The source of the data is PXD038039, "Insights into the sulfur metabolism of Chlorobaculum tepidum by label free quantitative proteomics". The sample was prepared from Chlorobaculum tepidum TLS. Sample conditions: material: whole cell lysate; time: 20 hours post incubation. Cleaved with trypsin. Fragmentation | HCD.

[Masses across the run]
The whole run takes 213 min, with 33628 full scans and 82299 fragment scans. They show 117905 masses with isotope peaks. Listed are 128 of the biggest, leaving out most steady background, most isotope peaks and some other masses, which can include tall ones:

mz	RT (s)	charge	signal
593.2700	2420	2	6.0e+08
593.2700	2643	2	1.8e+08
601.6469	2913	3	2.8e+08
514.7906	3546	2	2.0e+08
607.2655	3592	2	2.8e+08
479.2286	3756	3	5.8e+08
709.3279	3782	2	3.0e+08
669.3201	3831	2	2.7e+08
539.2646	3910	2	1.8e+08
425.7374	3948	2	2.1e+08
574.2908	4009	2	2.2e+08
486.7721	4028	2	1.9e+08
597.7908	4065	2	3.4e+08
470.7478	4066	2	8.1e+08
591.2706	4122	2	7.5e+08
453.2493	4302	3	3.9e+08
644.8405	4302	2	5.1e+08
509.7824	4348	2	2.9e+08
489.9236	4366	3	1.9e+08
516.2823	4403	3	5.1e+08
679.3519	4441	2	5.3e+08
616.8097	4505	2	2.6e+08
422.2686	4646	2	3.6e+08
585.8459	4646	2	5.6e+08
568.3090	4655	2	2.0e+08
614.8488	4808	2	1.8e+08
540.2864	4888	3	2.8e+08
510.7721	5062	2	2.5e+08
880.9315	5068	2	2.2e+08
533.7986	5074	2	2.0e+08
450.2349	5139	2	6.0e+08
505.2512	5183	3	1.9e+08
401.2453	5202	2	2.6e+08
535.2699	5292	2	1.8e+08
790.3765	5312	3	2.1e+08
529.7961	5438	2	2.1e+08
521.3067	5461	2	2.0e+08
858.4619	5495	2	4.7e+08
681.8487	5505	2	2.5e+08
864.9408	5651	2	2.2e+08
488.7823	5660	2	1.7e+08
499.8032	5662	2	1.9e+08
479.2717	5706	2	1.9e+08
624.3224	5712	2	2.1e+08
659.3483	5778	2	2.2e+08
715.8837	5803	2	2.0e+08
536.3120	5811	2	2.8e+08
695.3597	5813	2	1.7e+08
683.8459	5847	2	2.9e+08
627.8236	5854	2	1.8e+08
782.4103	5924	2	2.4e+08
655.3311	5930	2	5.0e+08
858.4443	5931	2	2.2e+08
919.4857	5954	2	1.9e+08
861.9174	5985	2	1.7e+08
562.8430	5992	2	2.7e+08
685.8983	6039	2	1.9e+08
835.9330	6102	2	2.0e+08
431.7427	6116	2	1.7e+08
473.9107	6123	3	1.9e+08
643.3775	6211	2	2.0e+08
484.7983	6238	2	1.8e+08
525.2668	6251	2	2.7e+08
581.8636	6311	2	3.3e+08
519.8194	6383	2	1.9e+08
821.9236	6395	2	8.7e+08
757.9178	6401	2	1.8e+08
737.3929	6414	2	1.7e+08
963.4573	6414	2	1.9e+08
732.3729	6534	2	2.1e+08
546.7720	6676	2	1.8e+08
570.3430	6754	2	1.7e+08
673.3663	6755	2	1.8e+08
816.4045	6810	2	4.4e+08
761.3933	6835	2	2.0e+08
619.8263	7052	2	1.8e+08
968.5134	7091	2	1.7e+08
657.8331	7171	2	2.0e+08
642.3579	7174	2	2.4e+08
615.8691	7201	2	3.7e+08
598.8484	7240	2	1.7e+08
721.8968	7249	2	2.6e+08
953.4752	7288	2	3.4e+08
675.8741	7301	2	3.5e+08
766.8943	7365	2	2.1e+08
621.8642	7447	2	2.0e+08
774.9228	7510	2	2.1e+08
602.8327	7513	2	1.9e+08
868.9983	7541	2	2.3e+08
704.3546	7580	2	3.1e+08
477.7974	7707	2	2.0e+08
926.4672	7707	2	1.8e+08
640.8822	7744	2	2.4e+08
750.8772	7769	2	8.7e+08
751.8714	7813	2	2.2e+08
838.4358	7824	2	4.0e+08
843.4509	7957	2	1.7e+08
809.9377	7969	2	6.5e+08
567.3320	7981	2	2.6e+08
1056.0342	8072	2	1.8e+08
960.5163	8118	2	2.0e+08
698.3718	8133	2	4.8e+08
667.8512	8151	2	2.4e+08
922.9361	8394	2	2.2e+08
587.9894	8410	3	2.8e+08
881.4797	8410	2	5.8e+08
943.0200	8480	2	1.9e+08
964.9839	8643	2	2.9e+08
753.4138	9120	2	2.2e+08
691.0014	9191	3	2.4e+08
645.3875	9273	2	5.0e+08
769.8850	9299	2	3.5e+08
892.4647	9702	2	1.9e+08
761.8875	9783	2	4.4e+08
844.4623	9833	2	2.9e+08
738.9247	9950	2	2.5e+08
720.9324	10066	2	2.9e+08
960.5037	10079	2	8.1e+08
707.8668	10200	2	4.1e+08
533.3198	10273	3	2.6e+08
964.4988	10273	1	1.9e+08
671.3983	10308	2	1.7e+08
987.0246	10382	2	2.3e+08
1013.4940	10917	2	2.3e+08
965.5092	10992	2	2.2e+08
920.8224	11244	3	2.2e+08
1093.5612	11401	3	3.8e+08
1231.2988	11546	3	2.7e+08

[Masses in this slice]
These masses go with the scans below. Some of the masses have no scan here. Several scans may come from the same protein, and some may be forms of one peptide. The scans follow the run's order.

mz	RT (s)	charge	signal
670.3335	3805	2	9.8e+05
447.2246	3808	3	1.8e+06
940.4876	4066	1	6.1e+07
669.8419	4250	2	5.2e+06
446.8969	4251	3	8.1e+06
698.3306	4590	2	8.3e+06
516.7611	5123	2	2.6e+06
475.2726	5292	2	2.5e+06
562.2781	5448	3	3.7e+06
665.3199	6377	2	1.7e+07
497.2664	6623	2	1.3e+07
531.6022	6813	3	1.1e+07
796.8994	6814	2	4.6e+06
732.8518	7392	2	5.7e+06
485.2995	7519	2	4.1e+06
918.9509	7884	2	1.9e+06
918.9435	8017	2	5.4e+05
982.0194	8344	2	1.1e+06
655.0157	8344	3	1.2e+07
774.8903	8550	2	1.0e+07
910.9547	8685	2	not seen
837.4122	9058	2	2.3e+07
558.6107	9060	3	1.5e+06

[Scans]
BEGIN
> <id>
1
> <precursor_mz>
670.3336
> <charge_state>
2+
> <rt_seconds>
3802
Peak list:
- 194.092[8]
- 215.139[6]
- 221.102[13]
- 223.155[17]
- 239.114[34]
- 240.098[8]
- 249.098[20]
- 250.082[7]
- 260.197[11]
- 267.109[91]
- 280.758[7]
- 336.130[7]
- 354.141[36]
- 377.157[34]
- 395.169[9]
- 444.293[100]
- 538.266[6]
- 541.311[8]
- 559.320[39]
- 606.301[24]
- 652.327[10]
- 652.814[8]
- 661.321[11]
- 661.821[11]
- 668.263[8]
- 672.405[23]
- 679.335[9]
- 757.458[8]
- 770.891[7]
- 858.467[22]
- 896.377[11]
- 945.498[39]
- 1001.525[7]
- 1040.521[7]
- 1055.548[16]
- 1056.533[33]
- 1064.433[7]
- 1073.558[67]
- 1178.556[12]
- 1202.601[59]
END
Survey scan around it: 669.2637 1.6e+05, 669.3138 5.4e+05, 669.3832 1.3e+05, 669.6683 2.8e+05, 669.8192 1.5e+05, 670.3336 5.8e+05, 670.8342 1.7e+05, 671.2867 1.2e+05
Assigned peaks: 444.293 (y4), 559.320 (y5), 672.405 (y6), 858.467 (y8), 945.498 (y9), 1073.558 (y10), 1202.601 (y11), 267.109 (b2), 395.169 (b3), 668.263 (b6), 896.377 (b8), 1055.548 (y10-H2O), 1056.533 (y10-NH3), 249.098 (b2-H2O), 377.157 (b3-H2O), 239.114 (a2), 661.821 (precursor-NH3++)
Peptide: HEQSGELN(deam)GLVR
Estimated confidence: 99%
Lower-ranked matches: nothing close
Protein: Threonine--tRNA ligase (thrS, Q8KAN0)

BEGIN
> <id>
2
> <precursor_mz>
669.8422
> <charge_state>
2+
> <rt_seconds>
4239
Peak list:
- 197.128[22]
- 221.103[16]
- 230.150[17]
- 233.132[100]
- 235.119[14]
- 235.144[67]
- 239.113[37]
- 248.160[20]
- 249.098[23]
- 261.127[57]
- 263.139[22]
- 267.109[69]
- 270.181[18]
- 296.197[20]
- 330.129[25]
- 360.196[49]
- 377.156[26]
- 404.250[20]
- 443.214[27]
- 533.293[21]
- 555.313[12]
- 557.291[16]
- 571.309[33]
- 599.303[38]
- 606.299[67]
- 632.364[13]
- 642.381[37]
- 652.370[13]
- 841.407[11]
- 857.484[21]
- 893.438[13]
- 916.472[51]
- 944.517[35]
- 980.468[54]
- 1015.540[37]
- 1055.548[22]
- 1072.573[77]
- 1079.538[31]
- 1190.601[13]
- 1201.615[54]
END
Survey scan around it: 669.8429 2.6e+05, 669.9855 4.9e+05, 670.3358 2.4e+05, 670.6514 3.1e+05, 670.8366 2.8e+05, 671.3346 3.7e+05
Relative to scan 1, this peptide measures about 0.98 Da lighter. Shared peaks include scan 1's b2. Shifted by that mass: that scan's y8 to 857.484, y9 to 944.517, y10 to 1072.573, y11 to 1201.615.
Assigned peaks: 857.484 (y8), 944.517 (y9), 1072.573 (y10), 1201.615 (y11), 267.109 (b2), 1055.548 (y10-NH3), 249.098 (b2-H2O), 377.156 (b3-H2O), 239.113 (a2), 270.181 (internal GLV)
Peptide: HEQSGELNGLVR
Estimated confidence: 90%
Lower-ranked matches: nothing close
Protein: Threonine--tRNA ligase (thrS, Q8KAN0)
Probably mixed in: M(ox)LVSNM(ox)VEGVTK [z=2] - 248.160 (y2), 261.127 (b2), 360.196 (b3), 404.250 (y4), 533.293 (y5), 632.364 (y6), 893.438 (y8), 980.468 (y9), 1079.538 (y10)

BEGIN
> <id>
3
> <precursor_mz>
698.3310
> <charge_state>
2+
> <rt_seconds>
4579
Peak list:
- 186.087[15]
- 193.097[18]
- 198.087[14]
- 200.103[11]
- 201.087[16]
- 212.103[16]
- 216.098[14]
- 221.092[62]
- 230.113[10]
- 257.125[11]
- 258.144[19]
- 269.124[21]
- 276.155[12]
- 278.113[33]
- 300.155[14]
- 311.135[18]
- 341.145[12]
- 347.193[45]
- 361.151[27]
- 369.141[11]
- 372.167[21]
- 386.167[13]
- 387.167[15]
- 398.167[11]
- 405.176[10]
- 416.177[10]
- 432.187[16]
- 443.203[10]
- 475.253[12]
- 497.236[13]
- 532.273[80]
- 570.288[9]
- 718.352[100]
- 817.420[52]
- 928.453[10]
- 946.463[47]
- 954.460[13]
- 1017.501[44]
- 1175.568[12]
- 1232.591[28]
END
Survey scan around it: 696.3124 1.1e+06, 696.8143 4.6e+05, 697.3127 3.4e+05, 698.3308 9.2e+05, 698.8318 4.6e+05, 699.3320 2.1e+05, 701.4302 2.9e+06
Assigned peaks: 276.155 (y2), 347.193 (y3), 475.253 (y4), 532.273 (y5), 718.352 (y6), 817.420 (y7), 946.463 (y8), 1017.501 (y9), 1175.568 (y11), 1232.591 (y12), 221.092 (b2), 278.113 (b3), 258.144 (y2-H2O), 928.453 (y8-H2O), 361.151 (b4-H2O), 432.187 (b5-H2O), 193.097 (a2), 186.087 (internal GQ), 198.087 (internal GGT-H2O), 200.103 (internal QA), 201.087 (internal AE), 212.103 (internal GTA-H2O), 216.098 (internal GGT), 230.113 (internal GTA), 257.125 (internal GQA), 300.155 (internal AEV), 372.167 (internal WGQ), 386.167 (internal GQAE), 443.203 (internal WGQA)
Peptide: YGGTAEVWGQAEK
Estimated confidence: 99%
Lower-ranked matches: nothing close
Protein: Threonine--tRNA ligase (thrS, Q8KAN0)

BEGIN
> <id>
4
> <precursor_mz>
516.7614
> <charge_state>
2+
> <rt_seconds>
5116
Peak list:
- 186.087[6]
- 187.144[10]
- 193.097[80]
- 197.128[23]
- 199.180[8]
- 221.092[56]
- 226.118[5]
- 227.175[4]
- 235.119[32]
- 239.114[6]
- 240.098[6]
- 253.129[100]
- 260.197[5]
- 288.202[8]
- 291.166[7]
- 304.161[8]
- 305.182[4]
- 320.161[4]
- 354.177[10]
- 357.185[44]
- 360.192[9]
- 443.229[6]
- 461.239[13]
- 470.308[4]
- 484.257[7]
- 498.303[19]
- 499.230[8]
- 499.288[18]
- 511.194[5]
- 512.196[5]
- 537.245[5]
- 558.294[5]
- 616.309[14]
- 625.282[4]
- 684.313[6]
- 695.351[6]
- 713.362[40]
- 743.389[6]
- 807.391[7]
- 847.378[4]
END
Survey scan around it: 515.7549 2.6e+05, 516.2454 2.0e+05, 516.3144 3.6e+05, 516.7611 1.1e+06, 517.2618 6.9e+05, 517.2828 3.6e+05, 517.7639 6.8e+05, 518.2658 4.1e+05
Assigned peaks: 253.129 (y2), 354.177 (y3), 616.309 (y5), 713.362 (y6), 357.185 (y6++), 221.092 (b2), 320.161 (b3), 235.119 (y2-H2O), 499.230 (y4-H2O), 695.351 (y6-H2O), 193.097 (a2), 197.128 (internal VP), 360.192 (internal YVP), 461.239 (internal PVYT), 558.294 (internal PVYTP)
Peptide: GYVPVYTPH
Estimated confidence: 99%
Lower-ranked matches: nothing close
Protein: Threonine--tRNA ligase (thrS, Q8KAN0)

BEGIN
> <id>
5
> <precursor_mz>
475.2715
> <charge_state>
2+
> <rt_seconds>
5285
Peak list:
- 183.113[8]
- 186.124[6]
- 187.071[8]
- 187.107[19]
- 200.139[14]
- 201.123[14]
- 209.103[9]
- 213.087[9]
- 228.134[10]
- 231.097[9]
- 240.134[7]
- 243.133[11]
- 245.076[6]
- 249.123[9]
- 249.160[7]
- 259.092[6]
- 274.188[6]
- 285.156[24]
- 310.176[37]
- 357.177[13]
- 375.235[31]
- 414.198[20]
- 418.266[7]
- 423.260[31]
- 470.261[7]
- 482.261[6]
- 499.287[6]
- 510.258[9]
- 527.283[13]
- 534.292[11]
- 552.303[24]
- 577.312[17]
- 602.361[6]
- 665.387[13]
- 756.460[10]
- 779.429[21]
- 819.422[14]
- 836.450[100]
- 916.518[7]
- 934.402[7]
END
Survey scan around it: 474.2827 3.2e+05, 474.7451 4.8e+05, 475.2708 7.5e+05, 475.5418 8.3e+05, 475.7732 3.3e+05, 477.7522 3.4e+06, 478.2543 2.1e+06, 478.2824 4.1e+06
Assigned peaks: 310.176 (y2), 423.260 (y3), 552.303 (y4), 665.387 (y5), 779.429 (y6), 836.450 (y7), 285.156 (b3), 527.283 (b5), 534.292 (y4-H2O), 819.422 (y7-NH3), 510.258 (b5-NH3), 499.287 (a5), 200.139 (internal NI-CO), 228.134 (internal NI), 243.133 (internal IE), 357.177 (internal NIE), 414.198 (internal GNIE), 470.261 (internal NIEL)
Peptide: IGNIELYK
Estimated confidence: 99%
Lower-ranked matches: nothing close
Protein: Threonine--tRNA ligase (thrS, Q8KAN0)

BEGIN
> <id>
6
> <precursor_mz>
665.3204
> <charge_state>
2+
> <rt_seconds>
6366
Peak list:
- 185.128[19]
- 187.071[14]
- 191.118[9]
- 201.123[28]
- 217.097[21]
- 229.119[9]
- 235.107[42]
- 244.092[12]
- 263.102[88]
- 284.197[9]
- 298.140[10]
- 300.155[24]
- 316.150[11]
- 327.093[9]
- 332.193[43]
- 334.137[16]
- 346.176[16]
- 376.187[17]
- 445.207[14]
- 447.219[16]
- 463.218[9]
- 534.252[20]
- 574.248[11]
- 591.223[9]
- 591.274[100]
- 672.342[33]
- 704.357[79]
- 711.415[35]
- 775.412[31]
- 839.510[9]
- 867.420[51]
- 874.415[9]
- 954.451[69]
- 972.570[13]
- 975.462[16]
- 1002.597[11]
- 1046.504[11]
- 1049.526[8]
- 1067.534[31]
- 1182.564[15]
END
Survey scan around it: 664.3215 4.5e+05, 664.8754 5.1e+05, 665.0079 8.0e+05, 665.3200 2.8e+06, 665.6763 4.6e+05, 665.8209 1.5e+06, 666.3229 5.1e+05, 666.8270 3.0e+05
Assigned peaks: 332.193 (y3), 447.219 (y4), 534.252 (y5), 591.274 (y6), 704.357 (y7), 867.420 (y8), 954.451 (y9), 1067.534 (y10), 1182.564 (y11), 263.102 (b2), 376.187 (b3), 463.218 (b4), 574.248 (y6-NH3), 1049.526 (y10-H2O), 445.207 (b4-H2O), 235.107 (a2), 201.123 (internal LS), 229.119 (internal DL), 298.140 (internal DLS-H2O), 316.150 (internal DLS)
Peptide: FDLSYIGSDGQK
Estimated confidence: 99%
Lower-ranked matches: nothing close
Protein: Threonine--tRNA ligase (thrS, Q8KAN0)

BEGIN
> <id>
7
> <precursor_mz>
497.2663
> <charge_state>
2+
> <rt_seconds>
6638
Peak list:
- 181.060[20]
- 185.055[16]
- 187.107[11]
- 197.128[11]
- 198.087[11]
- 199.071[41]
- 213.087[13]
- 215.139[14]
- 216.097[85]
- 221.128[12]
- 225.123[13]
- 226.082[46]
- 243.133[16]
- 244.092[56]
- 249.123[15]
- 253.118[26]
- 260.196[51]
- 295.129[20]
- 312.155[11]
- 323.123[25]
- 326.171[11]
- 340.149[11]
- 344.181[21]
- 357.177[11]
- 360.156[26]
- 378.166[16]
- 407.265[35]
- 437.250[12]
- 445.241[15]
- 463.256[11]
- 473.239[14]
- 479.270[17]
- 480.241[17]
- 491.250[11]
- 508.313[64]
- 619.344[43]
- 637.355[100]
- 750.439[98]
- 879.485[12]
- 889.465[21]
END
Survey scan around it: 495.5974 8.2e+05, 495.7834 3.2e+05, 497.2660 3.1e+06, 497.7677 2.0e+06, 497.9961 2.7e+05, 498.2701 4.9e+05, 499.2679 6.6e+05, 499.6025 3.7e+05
Assigned peaks: 260.196 (y2), 407.265 (y3), 508.313 (y4), 637.355 (y5), 750.439 (y6), 879.485 (y7), 244.092 (b2), 357.177 (b3), 619.344 (y5-H2O), 226.082 (b2-H2O), 340.149 (b3-NH3), 216.097 (a2), 215.139 (internal EL-CO), 221.128 (internal TF-CO), 225.123 (internal EL-H2O), 243.133 (internal EL), 249.123 (internal TF), 326.171 (internal LET-H2O), 344.181 (internal LET), 360.156 (internal ETF-H2O), 378.166 (internal ETF), 491.250 (internal LETF)
Peptide: NELETFLK
Estimated confidence: 99%
Lower-ranked matches: nothing close
Protein: Threonine--tRNA ligase (thrS, Q8KAN0)

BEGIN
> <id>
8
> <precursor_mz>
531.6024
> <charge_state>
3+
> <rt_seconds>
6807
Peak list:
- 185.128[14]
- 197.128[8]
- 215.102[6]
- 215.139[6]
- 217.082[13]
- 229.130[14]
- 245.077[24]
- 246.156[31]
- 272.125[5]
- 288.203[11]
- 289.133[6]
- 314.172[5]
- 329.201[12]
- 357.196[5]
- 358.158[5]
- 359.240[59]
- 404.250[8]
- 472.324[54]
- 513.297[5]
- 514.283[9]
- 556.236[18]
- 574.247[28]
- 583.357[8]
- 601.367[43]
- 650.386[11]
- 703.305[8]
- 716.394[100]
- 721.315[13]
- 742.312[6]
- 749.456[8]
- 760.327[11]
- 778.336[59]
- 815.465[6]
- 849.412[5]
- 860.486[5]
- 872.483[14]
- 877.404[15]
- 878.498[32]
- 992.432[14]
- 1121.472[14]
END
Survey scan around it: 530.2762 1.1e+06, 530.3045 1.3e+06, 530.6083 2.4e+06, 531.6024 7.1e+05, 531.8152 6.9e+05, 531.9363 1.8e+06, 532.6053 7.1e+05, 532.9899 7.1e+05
Assigned peaks: 246.156 (y2), 359.240 (y3), 472.324 (y4), 601.367 (y5), 716.394 (y6), 815.465 (y7), 872.483 (y8), 574.247 (b6), 721.315 (b7), 778.336 (b8), 877.404 (b9), 992.432 (b10), 1121.472 (b11), 229.130 (y2-NH3), 583.357 (y5-H2O), 556.236 (b6-H2O), 703.305 (b7-H2O), 760.327 (b8-H2O), 849.412 (a9), 215.102 (internal VD), 217.082 (internal DE-CO), 245.077 (internal DE), 272.125 (internal GVD), 358.158 (internal DEL)
Peptide: KGDEGSFGVDELIAR
Estimated confidence: 99%
Lower-ranked matches: nothing close
Protein: Threonine--tRNA ligase (thrS, Q8KAN0)
Probably mixed in: AIEVFVASVK [z=2] - 185.128 (b2), 314.172 (b3), 404.250 (y4), 650.386 (y6), 749.456 (y7), 878.498 (y8)

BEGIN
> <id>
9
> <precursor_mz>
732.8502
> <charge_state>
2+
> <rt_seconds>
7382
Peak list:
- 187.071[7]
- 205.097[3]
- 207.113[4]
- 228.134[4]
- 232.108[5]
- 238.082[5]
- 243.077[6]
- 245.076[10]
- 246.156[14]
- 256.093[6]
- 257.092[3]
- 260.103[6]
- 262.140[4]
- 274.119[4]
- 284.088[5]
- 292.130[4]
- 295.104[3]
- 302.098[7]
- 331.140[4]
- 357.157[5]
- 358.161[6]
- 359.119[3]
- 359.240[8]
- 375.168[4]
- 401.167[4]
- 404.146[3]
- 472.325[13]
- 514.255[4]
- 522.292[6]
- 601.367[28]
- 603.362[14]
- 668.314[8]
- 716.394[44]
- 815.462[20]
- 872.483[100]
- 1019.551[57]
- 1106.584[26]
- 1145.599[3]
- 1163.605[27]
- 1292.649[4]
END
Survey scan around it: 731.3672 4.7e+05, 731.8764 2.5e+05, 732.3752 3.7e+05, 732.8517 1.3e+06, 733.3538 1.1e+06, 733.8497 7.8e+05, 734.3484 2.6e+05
Relative to scan 8, this peptide measures about 128.10 Da lighter. The peaks in common include that scan's y2, y3, y4, y5, y6, y7 and y8.
Assigned peaks: 246.156 (y2), 359.240 (y3), 472.325 (y4), 601.367 (y5), 716.394 (y6), 815.462 (y7), 872.483 (y8), 1019.551 (y9), 1106.584 (y10), 1163.605 (y11), 1292.649 (y12), 302.098 (b3), 359.119 (b4), 1145.599 (y11-H2O), 284.088 (b3-H2O), 187.071 (internal EG), 205.097 (internal FG), 245.076 (internal DE), 274.119 (internal GSF-H2O), 292.130 (internal GSF), 358.161 (internal DEL), 401.167 (internal GVDE)
Peptide: GDEGSFGVDELIAR
Estimated confidence: 99%
Lower-ranked matches: nothing close
Protein: Threonine--tRNA ligase (thrS, Q8KAN0)

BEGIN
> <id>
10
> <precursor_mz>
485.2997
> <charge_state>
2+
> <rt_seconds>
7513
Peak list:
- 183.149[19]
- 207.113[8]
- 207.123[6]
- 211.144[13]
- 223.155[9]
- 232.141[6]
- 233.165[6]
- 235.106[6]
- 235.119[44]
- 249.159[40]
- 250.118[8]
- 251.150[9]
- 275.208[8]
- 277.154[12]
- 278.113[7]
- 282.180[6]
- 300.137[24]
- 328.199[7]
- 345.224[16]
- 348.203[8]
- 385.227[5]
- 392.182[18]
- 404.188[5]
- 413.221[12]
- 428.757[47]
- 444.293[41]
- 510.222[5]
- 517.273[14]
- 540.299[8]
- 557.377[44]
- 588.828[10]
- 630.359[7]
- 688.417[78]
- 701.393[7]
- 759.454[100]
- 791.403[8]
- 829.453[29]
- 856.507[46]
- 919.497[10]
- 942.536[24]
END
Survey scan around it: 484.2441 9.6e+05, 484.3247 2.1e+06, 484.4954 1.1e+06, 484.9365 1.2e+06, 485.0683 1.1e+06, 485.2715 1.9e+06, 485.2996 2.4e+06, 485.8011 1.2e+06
Assigned peaks: 232.141 (y2), 345.224 (y3), 444.293 (y4), 557.377 (y5), 688.417 (y6), 759.454 (y7), 856.507 (y8), 428.757 (y8++), 211.144 (b2), 282.180 (b3), 413.221 (b4), 328.199 (y3-NH3), 183.149 (a2), 385.227 (a4), 300.137 (internal PAM)
Peptide: IPAMLVIGR
Estimated confidence: 99%
Lower-ranked matches: nothing close
Protein: Threonine--tRNA ligase (thrS, Q8KAN0)
Probably mixed in: LYPHIQAILNDR [z=3] - 277.154 (b2), 404.188 (y3), 517.273 (y4), 630.359 (y5), 701.393 (y6), 829.453 (y7), 942.536 (y8)

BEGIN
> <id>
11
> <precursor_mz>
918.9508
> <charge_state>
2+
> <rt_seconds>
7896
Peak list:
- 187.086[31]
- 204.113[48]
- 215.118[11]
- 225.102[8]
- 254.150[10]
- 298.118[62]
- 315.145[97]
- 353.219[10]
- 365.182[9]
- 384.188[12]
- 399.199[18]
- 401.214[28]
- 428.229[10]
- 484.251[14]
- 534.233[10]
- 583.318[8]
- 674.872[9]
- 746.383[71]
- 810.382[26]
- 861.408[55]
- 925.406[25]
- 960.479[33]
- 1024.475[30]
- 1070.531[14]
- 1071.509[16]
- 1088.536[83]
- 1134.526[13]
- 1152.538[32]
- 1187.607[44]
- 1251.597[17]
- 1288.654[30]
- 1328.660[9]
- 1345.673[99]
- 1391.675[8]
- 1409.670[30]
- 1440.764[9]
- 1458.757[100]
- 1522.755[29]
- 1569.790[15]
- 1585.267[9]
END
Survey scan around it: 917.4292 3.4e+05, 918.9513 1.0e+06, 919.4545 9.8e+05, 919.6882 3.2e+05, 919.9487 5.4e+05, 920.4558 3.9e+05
Assigned peaks: 401.214 (y3), 810.382 (y6), 925.406 (y7), 1024.475 (y8), 1152.538 (y9), 1251.597 (y10), 1409.670 (y12), 1522.755 (y13), 315.145 (b2), 428.229 (b3), 384.188 (y3-NH3), 484.251 (y4-CH4SO), 583.318 (y5-CH4SO), 746.383 (y6-CH4SO), 861.408 (y7-CH4SO), 960.479 (y8-CH4SO), 1088.536 (y9-CH4SO), 1134.526 (y9-H2O), 1187.607 (y10-CH4SO), 1288.654 (y11-CH4SO), 1345.673 (y12-CH4SO), 1458.757 (y13-CH4SO), 298.118 (b2-NH3)
Peptide: WQLGTVQVDYVM(ox)PER
Estimated confidence: 99%
Lower-ranked matches: nothing close
Protein: Threonine--tRNA ligase (thrS, Q8KAN0)

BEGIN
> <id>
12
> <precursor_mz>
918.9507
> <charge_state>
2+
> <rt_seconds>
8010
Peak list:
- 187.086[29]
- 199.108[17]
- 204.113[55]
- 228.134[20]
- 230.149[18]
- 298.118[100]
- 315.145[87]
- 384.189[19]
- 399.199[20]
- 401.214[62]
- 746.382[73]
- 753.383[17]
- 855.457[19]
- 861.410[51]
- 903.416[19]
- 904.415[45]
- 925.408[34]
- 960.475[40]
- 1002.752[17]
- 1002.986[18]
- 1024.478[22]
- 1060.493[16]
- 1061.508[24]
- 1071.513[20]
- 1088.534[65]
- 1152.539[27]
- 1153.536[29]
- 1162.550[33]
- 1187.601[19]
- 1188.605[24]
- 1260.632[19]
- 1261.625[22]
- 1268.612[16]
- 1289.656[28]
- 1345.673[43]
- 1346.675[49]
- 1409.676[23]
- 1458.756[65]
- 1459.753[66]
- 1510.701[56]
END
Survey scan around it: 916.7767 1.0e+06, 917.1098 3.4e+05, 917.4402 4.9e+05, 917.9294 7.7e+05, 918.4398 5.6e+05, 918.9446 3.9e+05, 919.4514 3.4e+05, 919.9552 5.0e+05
Same precursor as scan 11, but 2 min later. The peaks in common include that scan's b2, y3, y7, y8, y9 and y12.
Assigned peaks: 401.214 (y3), 925.408 (y7), 1024.478 (y8), 1152.539 (y9), 1409.676 (y12), 315.145 (b2), 1289.656 (b11), 384.189 (y3-NH3), 746.382 (y6-CH4SO), 861.410 (y7-CH4SO), 960.475 (y8-CH4SO), 1088.534 (y9-CH4SO), 1187.601 (y10-CH4SO), 1345.673 (y12-CH4SO), 1458.756 (y13-CH4SO), 298.118 (b2-NH3), 1153.536 (y9 iso1), 1188.605 (y10-CH4SO iso1), 1346.675 (y12-CH4SO iso1), 1459.753 (y13-CH4SO iso1)
Peptide: WQLGTVQVDYVM(ox)PER
Estimated confidence: 99%
Lower-ranked matches: nothing close
Protein: Threonine--tRNA ligase (thrS, Q8KAN0)

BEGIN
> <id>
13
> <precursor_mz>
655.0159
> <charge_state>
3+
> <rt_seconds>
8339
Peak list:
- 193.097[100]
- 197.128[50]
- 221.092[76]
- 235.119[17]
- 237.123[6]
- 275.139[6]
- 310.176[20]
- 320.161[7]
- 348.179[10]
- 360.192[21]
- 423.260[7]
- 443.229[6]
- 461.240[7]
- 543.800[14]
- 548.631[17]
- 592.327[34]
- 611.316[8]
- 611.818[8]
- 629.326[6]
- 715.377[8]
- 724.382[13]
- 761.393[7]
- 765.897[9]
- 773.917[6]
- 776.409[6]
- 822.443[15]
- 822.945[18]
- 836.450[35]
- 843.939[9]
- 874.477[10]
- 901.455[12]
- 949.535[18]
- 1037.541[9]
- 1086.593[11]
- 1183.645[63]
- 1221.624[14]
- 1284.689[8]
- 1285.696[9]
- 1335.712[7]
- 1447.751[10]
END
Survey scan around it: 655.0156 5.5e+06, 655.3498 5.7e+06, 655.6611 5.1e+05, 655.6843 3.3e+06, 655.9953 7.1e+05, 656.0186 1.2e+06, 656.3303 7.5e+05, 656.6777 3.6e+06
Relative to scan 4, this peptide measures about 930.52 Da heavier. The peaks in common include scan 4's b2 and b3. Moved by the same mass, divided by the ion's charge: that scan's y2 to 1183.645 (y10 here), y3 to 1284.689 (y11 here), y6++ to 822.443 (y14++ here).
Assigned peaks: 310.176 (y2), 423.260 (y3), 836.450 (y7), 949.535 (y8), 1086.593 (y9), 543.800 (y9++), 1183.645 (y10), 592.327 (y10++), 1284.689 (y11), 1447.751 (y12), 724.382 (y12++), 773.917 (y13++), 822.443 (y14++), 548.631 (y14+++), 221.092 (b2), 320.161 (b3), 715.377 (y12-H2O++), 193.097 (a2), 197.128 (internal VP), 235.119 (internal PH), 360.192 (internal YVP), 461.240 (internal PVYT), 822.945 (y14++ iso1), 1285.696 (y11 iso1)
Peptide: GYVPVYTPHIGNIELYK
Estimated confidence: 99%
Lower-ranked matches: nothing close
Protein: Threonine--tRNA ligase (thrS, Q8KAN0)

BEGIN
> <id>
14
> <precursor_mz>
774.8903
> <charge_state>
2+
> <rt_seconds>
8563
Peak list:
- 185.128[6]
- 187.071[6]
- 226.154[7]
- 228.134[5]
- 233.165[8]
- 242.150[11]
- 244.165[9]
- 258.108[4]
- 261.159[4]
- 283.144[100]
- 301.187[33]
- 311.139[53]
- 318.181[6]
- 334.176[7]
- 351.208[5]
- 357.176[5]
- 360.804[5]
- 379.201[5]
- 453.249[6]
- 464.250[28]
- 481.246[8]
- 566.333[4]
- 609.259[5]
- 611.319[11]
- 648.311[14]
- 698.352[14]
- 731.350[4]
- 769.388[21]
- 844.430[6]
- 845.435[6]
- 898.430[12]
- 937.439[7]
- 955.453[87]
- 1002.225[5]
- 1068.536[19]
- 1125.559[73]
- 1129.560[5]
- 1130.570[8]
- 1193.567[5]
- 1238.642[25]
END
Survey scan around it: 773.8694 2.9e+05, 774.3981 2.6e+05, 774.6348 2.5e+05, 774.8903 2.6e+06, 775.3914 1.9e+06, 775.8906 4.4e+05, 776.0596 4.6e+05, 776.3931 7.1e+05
Assigned peaks: 244.165 (y2), 301.187 (y3), 464.250 (y4), 611.319 (y5), 698.352 (y6), 769.388 (y7), 898.430 (y8), 955.453 (y9), 1068.536 (y10), 1125.559 (y11), 1238.642 (y12), 311.139 (b2), 481.246 (b4), 226.154 (y2-H2O), 937.439 (y9-H2O), 283.144 (a2), 453.249 (a4), 187.071 (internal GE), 228.134 (internal GIG), 233.165 (internal FI-CO), 258.108 (internal GEA), 261.159 (internal FI), 318.181 (internal FIG), 357.176 (internal GIGE)
Peptide: YFIGIGEASFYGPK
Estimated confidence: 99%
Lower-ranked matches: nothing close
Protein: Threonine--tRNA ligase (thrS, Q8KAN0)

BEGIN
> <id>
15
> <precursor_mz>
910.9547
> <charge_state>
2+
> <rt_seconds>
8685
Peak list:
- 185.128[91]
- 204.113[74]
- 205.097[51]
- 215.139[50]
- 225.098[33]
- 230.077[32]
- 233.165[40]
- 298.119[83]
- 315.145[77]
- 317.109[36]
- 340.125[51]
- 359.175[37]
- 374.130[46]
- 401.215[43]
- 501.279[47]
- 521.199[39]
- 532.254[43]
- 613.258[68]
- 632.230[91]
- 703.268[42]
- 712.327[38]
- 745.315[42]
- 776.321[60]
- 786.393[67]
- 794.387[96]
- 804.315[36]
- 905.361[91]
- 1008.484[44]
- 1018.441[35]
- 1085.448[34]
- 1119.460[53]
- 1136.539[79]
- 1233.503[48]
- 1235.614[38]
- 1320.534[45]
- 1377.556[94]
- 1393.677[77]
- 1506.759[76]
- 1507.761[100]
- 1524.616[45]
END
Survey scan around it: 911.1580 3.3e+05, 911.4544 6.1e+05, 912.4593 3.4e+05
Against scan 12, this peptide measures about 15.99 Da lighter. The peaks in common include scan 12's b2 and y3. Moved by the same mass: that scan's y8 to 1008.484, y9 to 1136.539, y12 to 1393.677.
Assigned peaks: 401.215 (y3), 532.254 (y4), 794.387 (y6), 1008.484 (y8), 1136.539 (y9), 1235.614 (y10), 1393.677 (y12), 1506.759 (y13), 315.145 (b2), 298.119 (b2-NH3), 1507.761 (y13 iso1)
Peptide: WQLGTVQVDYVMPER
Estimated confidence: 99%
Lower-ranked matches: nothing close
Protein: Threonine--tRNA ligase (thrS, Q8KAN0)

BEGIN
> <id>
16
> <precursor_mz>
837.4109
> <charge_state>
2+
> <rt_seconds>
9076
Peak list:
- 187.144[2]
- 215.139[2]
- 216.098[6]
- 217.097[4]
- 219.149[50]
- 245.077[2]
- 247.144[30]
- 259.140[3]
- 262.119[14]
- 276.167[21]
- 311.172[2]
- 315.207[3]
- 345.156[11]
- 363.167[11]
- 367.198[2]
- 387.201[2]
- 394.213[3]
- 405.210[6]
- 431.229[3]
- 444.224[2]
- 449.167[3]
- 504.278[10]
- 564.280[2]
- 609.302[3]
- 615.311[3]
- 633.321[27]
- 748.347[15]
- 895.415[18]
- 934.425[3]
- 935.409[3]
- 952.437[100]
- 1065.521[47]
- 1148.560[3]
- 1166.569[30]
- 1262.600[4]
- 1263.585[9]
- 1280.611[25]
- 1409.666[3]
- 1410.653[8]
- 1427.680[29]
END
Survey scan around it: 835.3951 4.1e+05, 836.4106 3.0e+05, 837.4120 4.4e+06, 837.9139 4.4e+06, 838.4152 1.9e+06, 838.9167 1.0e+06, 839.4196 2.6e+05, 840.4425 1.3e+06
Assigned peaks: 276.167 (y2), 405.210 (y3), 504.278 (y4), 633.321 (y5), 748.347 (y6), 895.415 (y7), 952.437 (y8), 1065.521 (y9), 1166.569 (y10), 1280.611 (y11), 1427.680 (y12), 247.144 (b2), 394.213 (b3), 609.302 (b5), 259.140 (y2-NH3), 387.201 (y3-H2O), 615.311 (y5-H2O), 934.425 (y8-H2O), 935.409 (y8-NH3), 1148.560 (y10-H2O), 1262.600 (y11-H2O), 1263.585 (y11-NH3), 1409.666 (y12-H2O), 1410.653 (y12-NH3), 219.149 (a2), 187.144 (internal TL-CO), 215.139 (internal TL), 216.098 (internal NT), 245.077 (internal DE), 262.119 (internal FN), 345.156 (internal FNT-H2O), 363.167 (internal FNT), 449.167 (internal GFDE)
Peptide: FVFNTLGFDEVETR
Estimated confidence: 99%
Lower-ranked matches: nothing close
Protein: Threonine--tRNA ligase (thrS, Q8KAN0)

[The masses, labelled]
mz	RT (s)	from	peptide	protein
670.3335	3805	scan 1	HEQSGELN(deam)GLVR	thrS
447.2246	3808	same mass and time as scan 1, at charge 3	HEQSGELN(deam)GLVR	thrS
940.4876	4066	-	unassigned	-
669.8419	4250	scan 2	HEQSGELNGLVR	thrS
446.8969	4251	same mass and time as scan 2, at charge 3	HEQSGELNGLVR	thrS
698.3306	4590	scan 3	YGGTAEVWGQAEK	thrS
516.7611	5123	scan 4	GYVPVYTPH	thrS
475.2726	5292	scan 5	IGNIELYK	thrS
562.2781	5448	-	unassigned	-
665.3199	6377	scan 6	FDLSYIGSDGQK	thrS
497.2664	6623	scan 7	NELETFLK	thrS
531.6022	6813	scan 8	KGDEGSFGVDELIAR	thrS
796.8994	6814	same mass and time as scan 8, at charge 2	KGDEGSFGVDELIAR	thrS
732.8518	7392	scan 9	GDEGSFGVDELIAR	thrS
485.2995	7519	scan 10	IPAMLVIGR	thrS
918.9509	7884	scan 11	WQLGTVQVDYVM(ox)PER	thrS
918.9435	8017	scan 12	WQLGTVQVDYVM(ox)PER	thrS
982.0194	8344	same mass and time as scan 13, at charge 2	GYVPVYTPHIGNIELYK	thrS
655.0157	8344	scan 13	GYVPVYTPHIGNIELYK	thrS
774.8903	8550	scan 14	YFIGIGEASFYGPK	thrS
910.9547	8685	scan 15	WQLGTVQVDYVMPER	thrS
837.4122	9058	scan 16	FVFNTLGFDEVETR	thrS
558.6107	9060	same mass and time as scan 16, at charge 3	FVFNTLGFDEVETR	thrS

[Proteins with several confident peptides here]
- Scans 1, 2, 3, 4, 5, 6, 7, 8, 9, 10, 11, 12, 13, 14, 15 and 16: 13 peptides of Threonine--tRNA ligase (thrS, Q8KAN0). These scans cover residues 286-293, 300-316, 381-392, 423-436, 448-460, 473-486, 499-525, 611-619 and 634-648 of its 657 residues.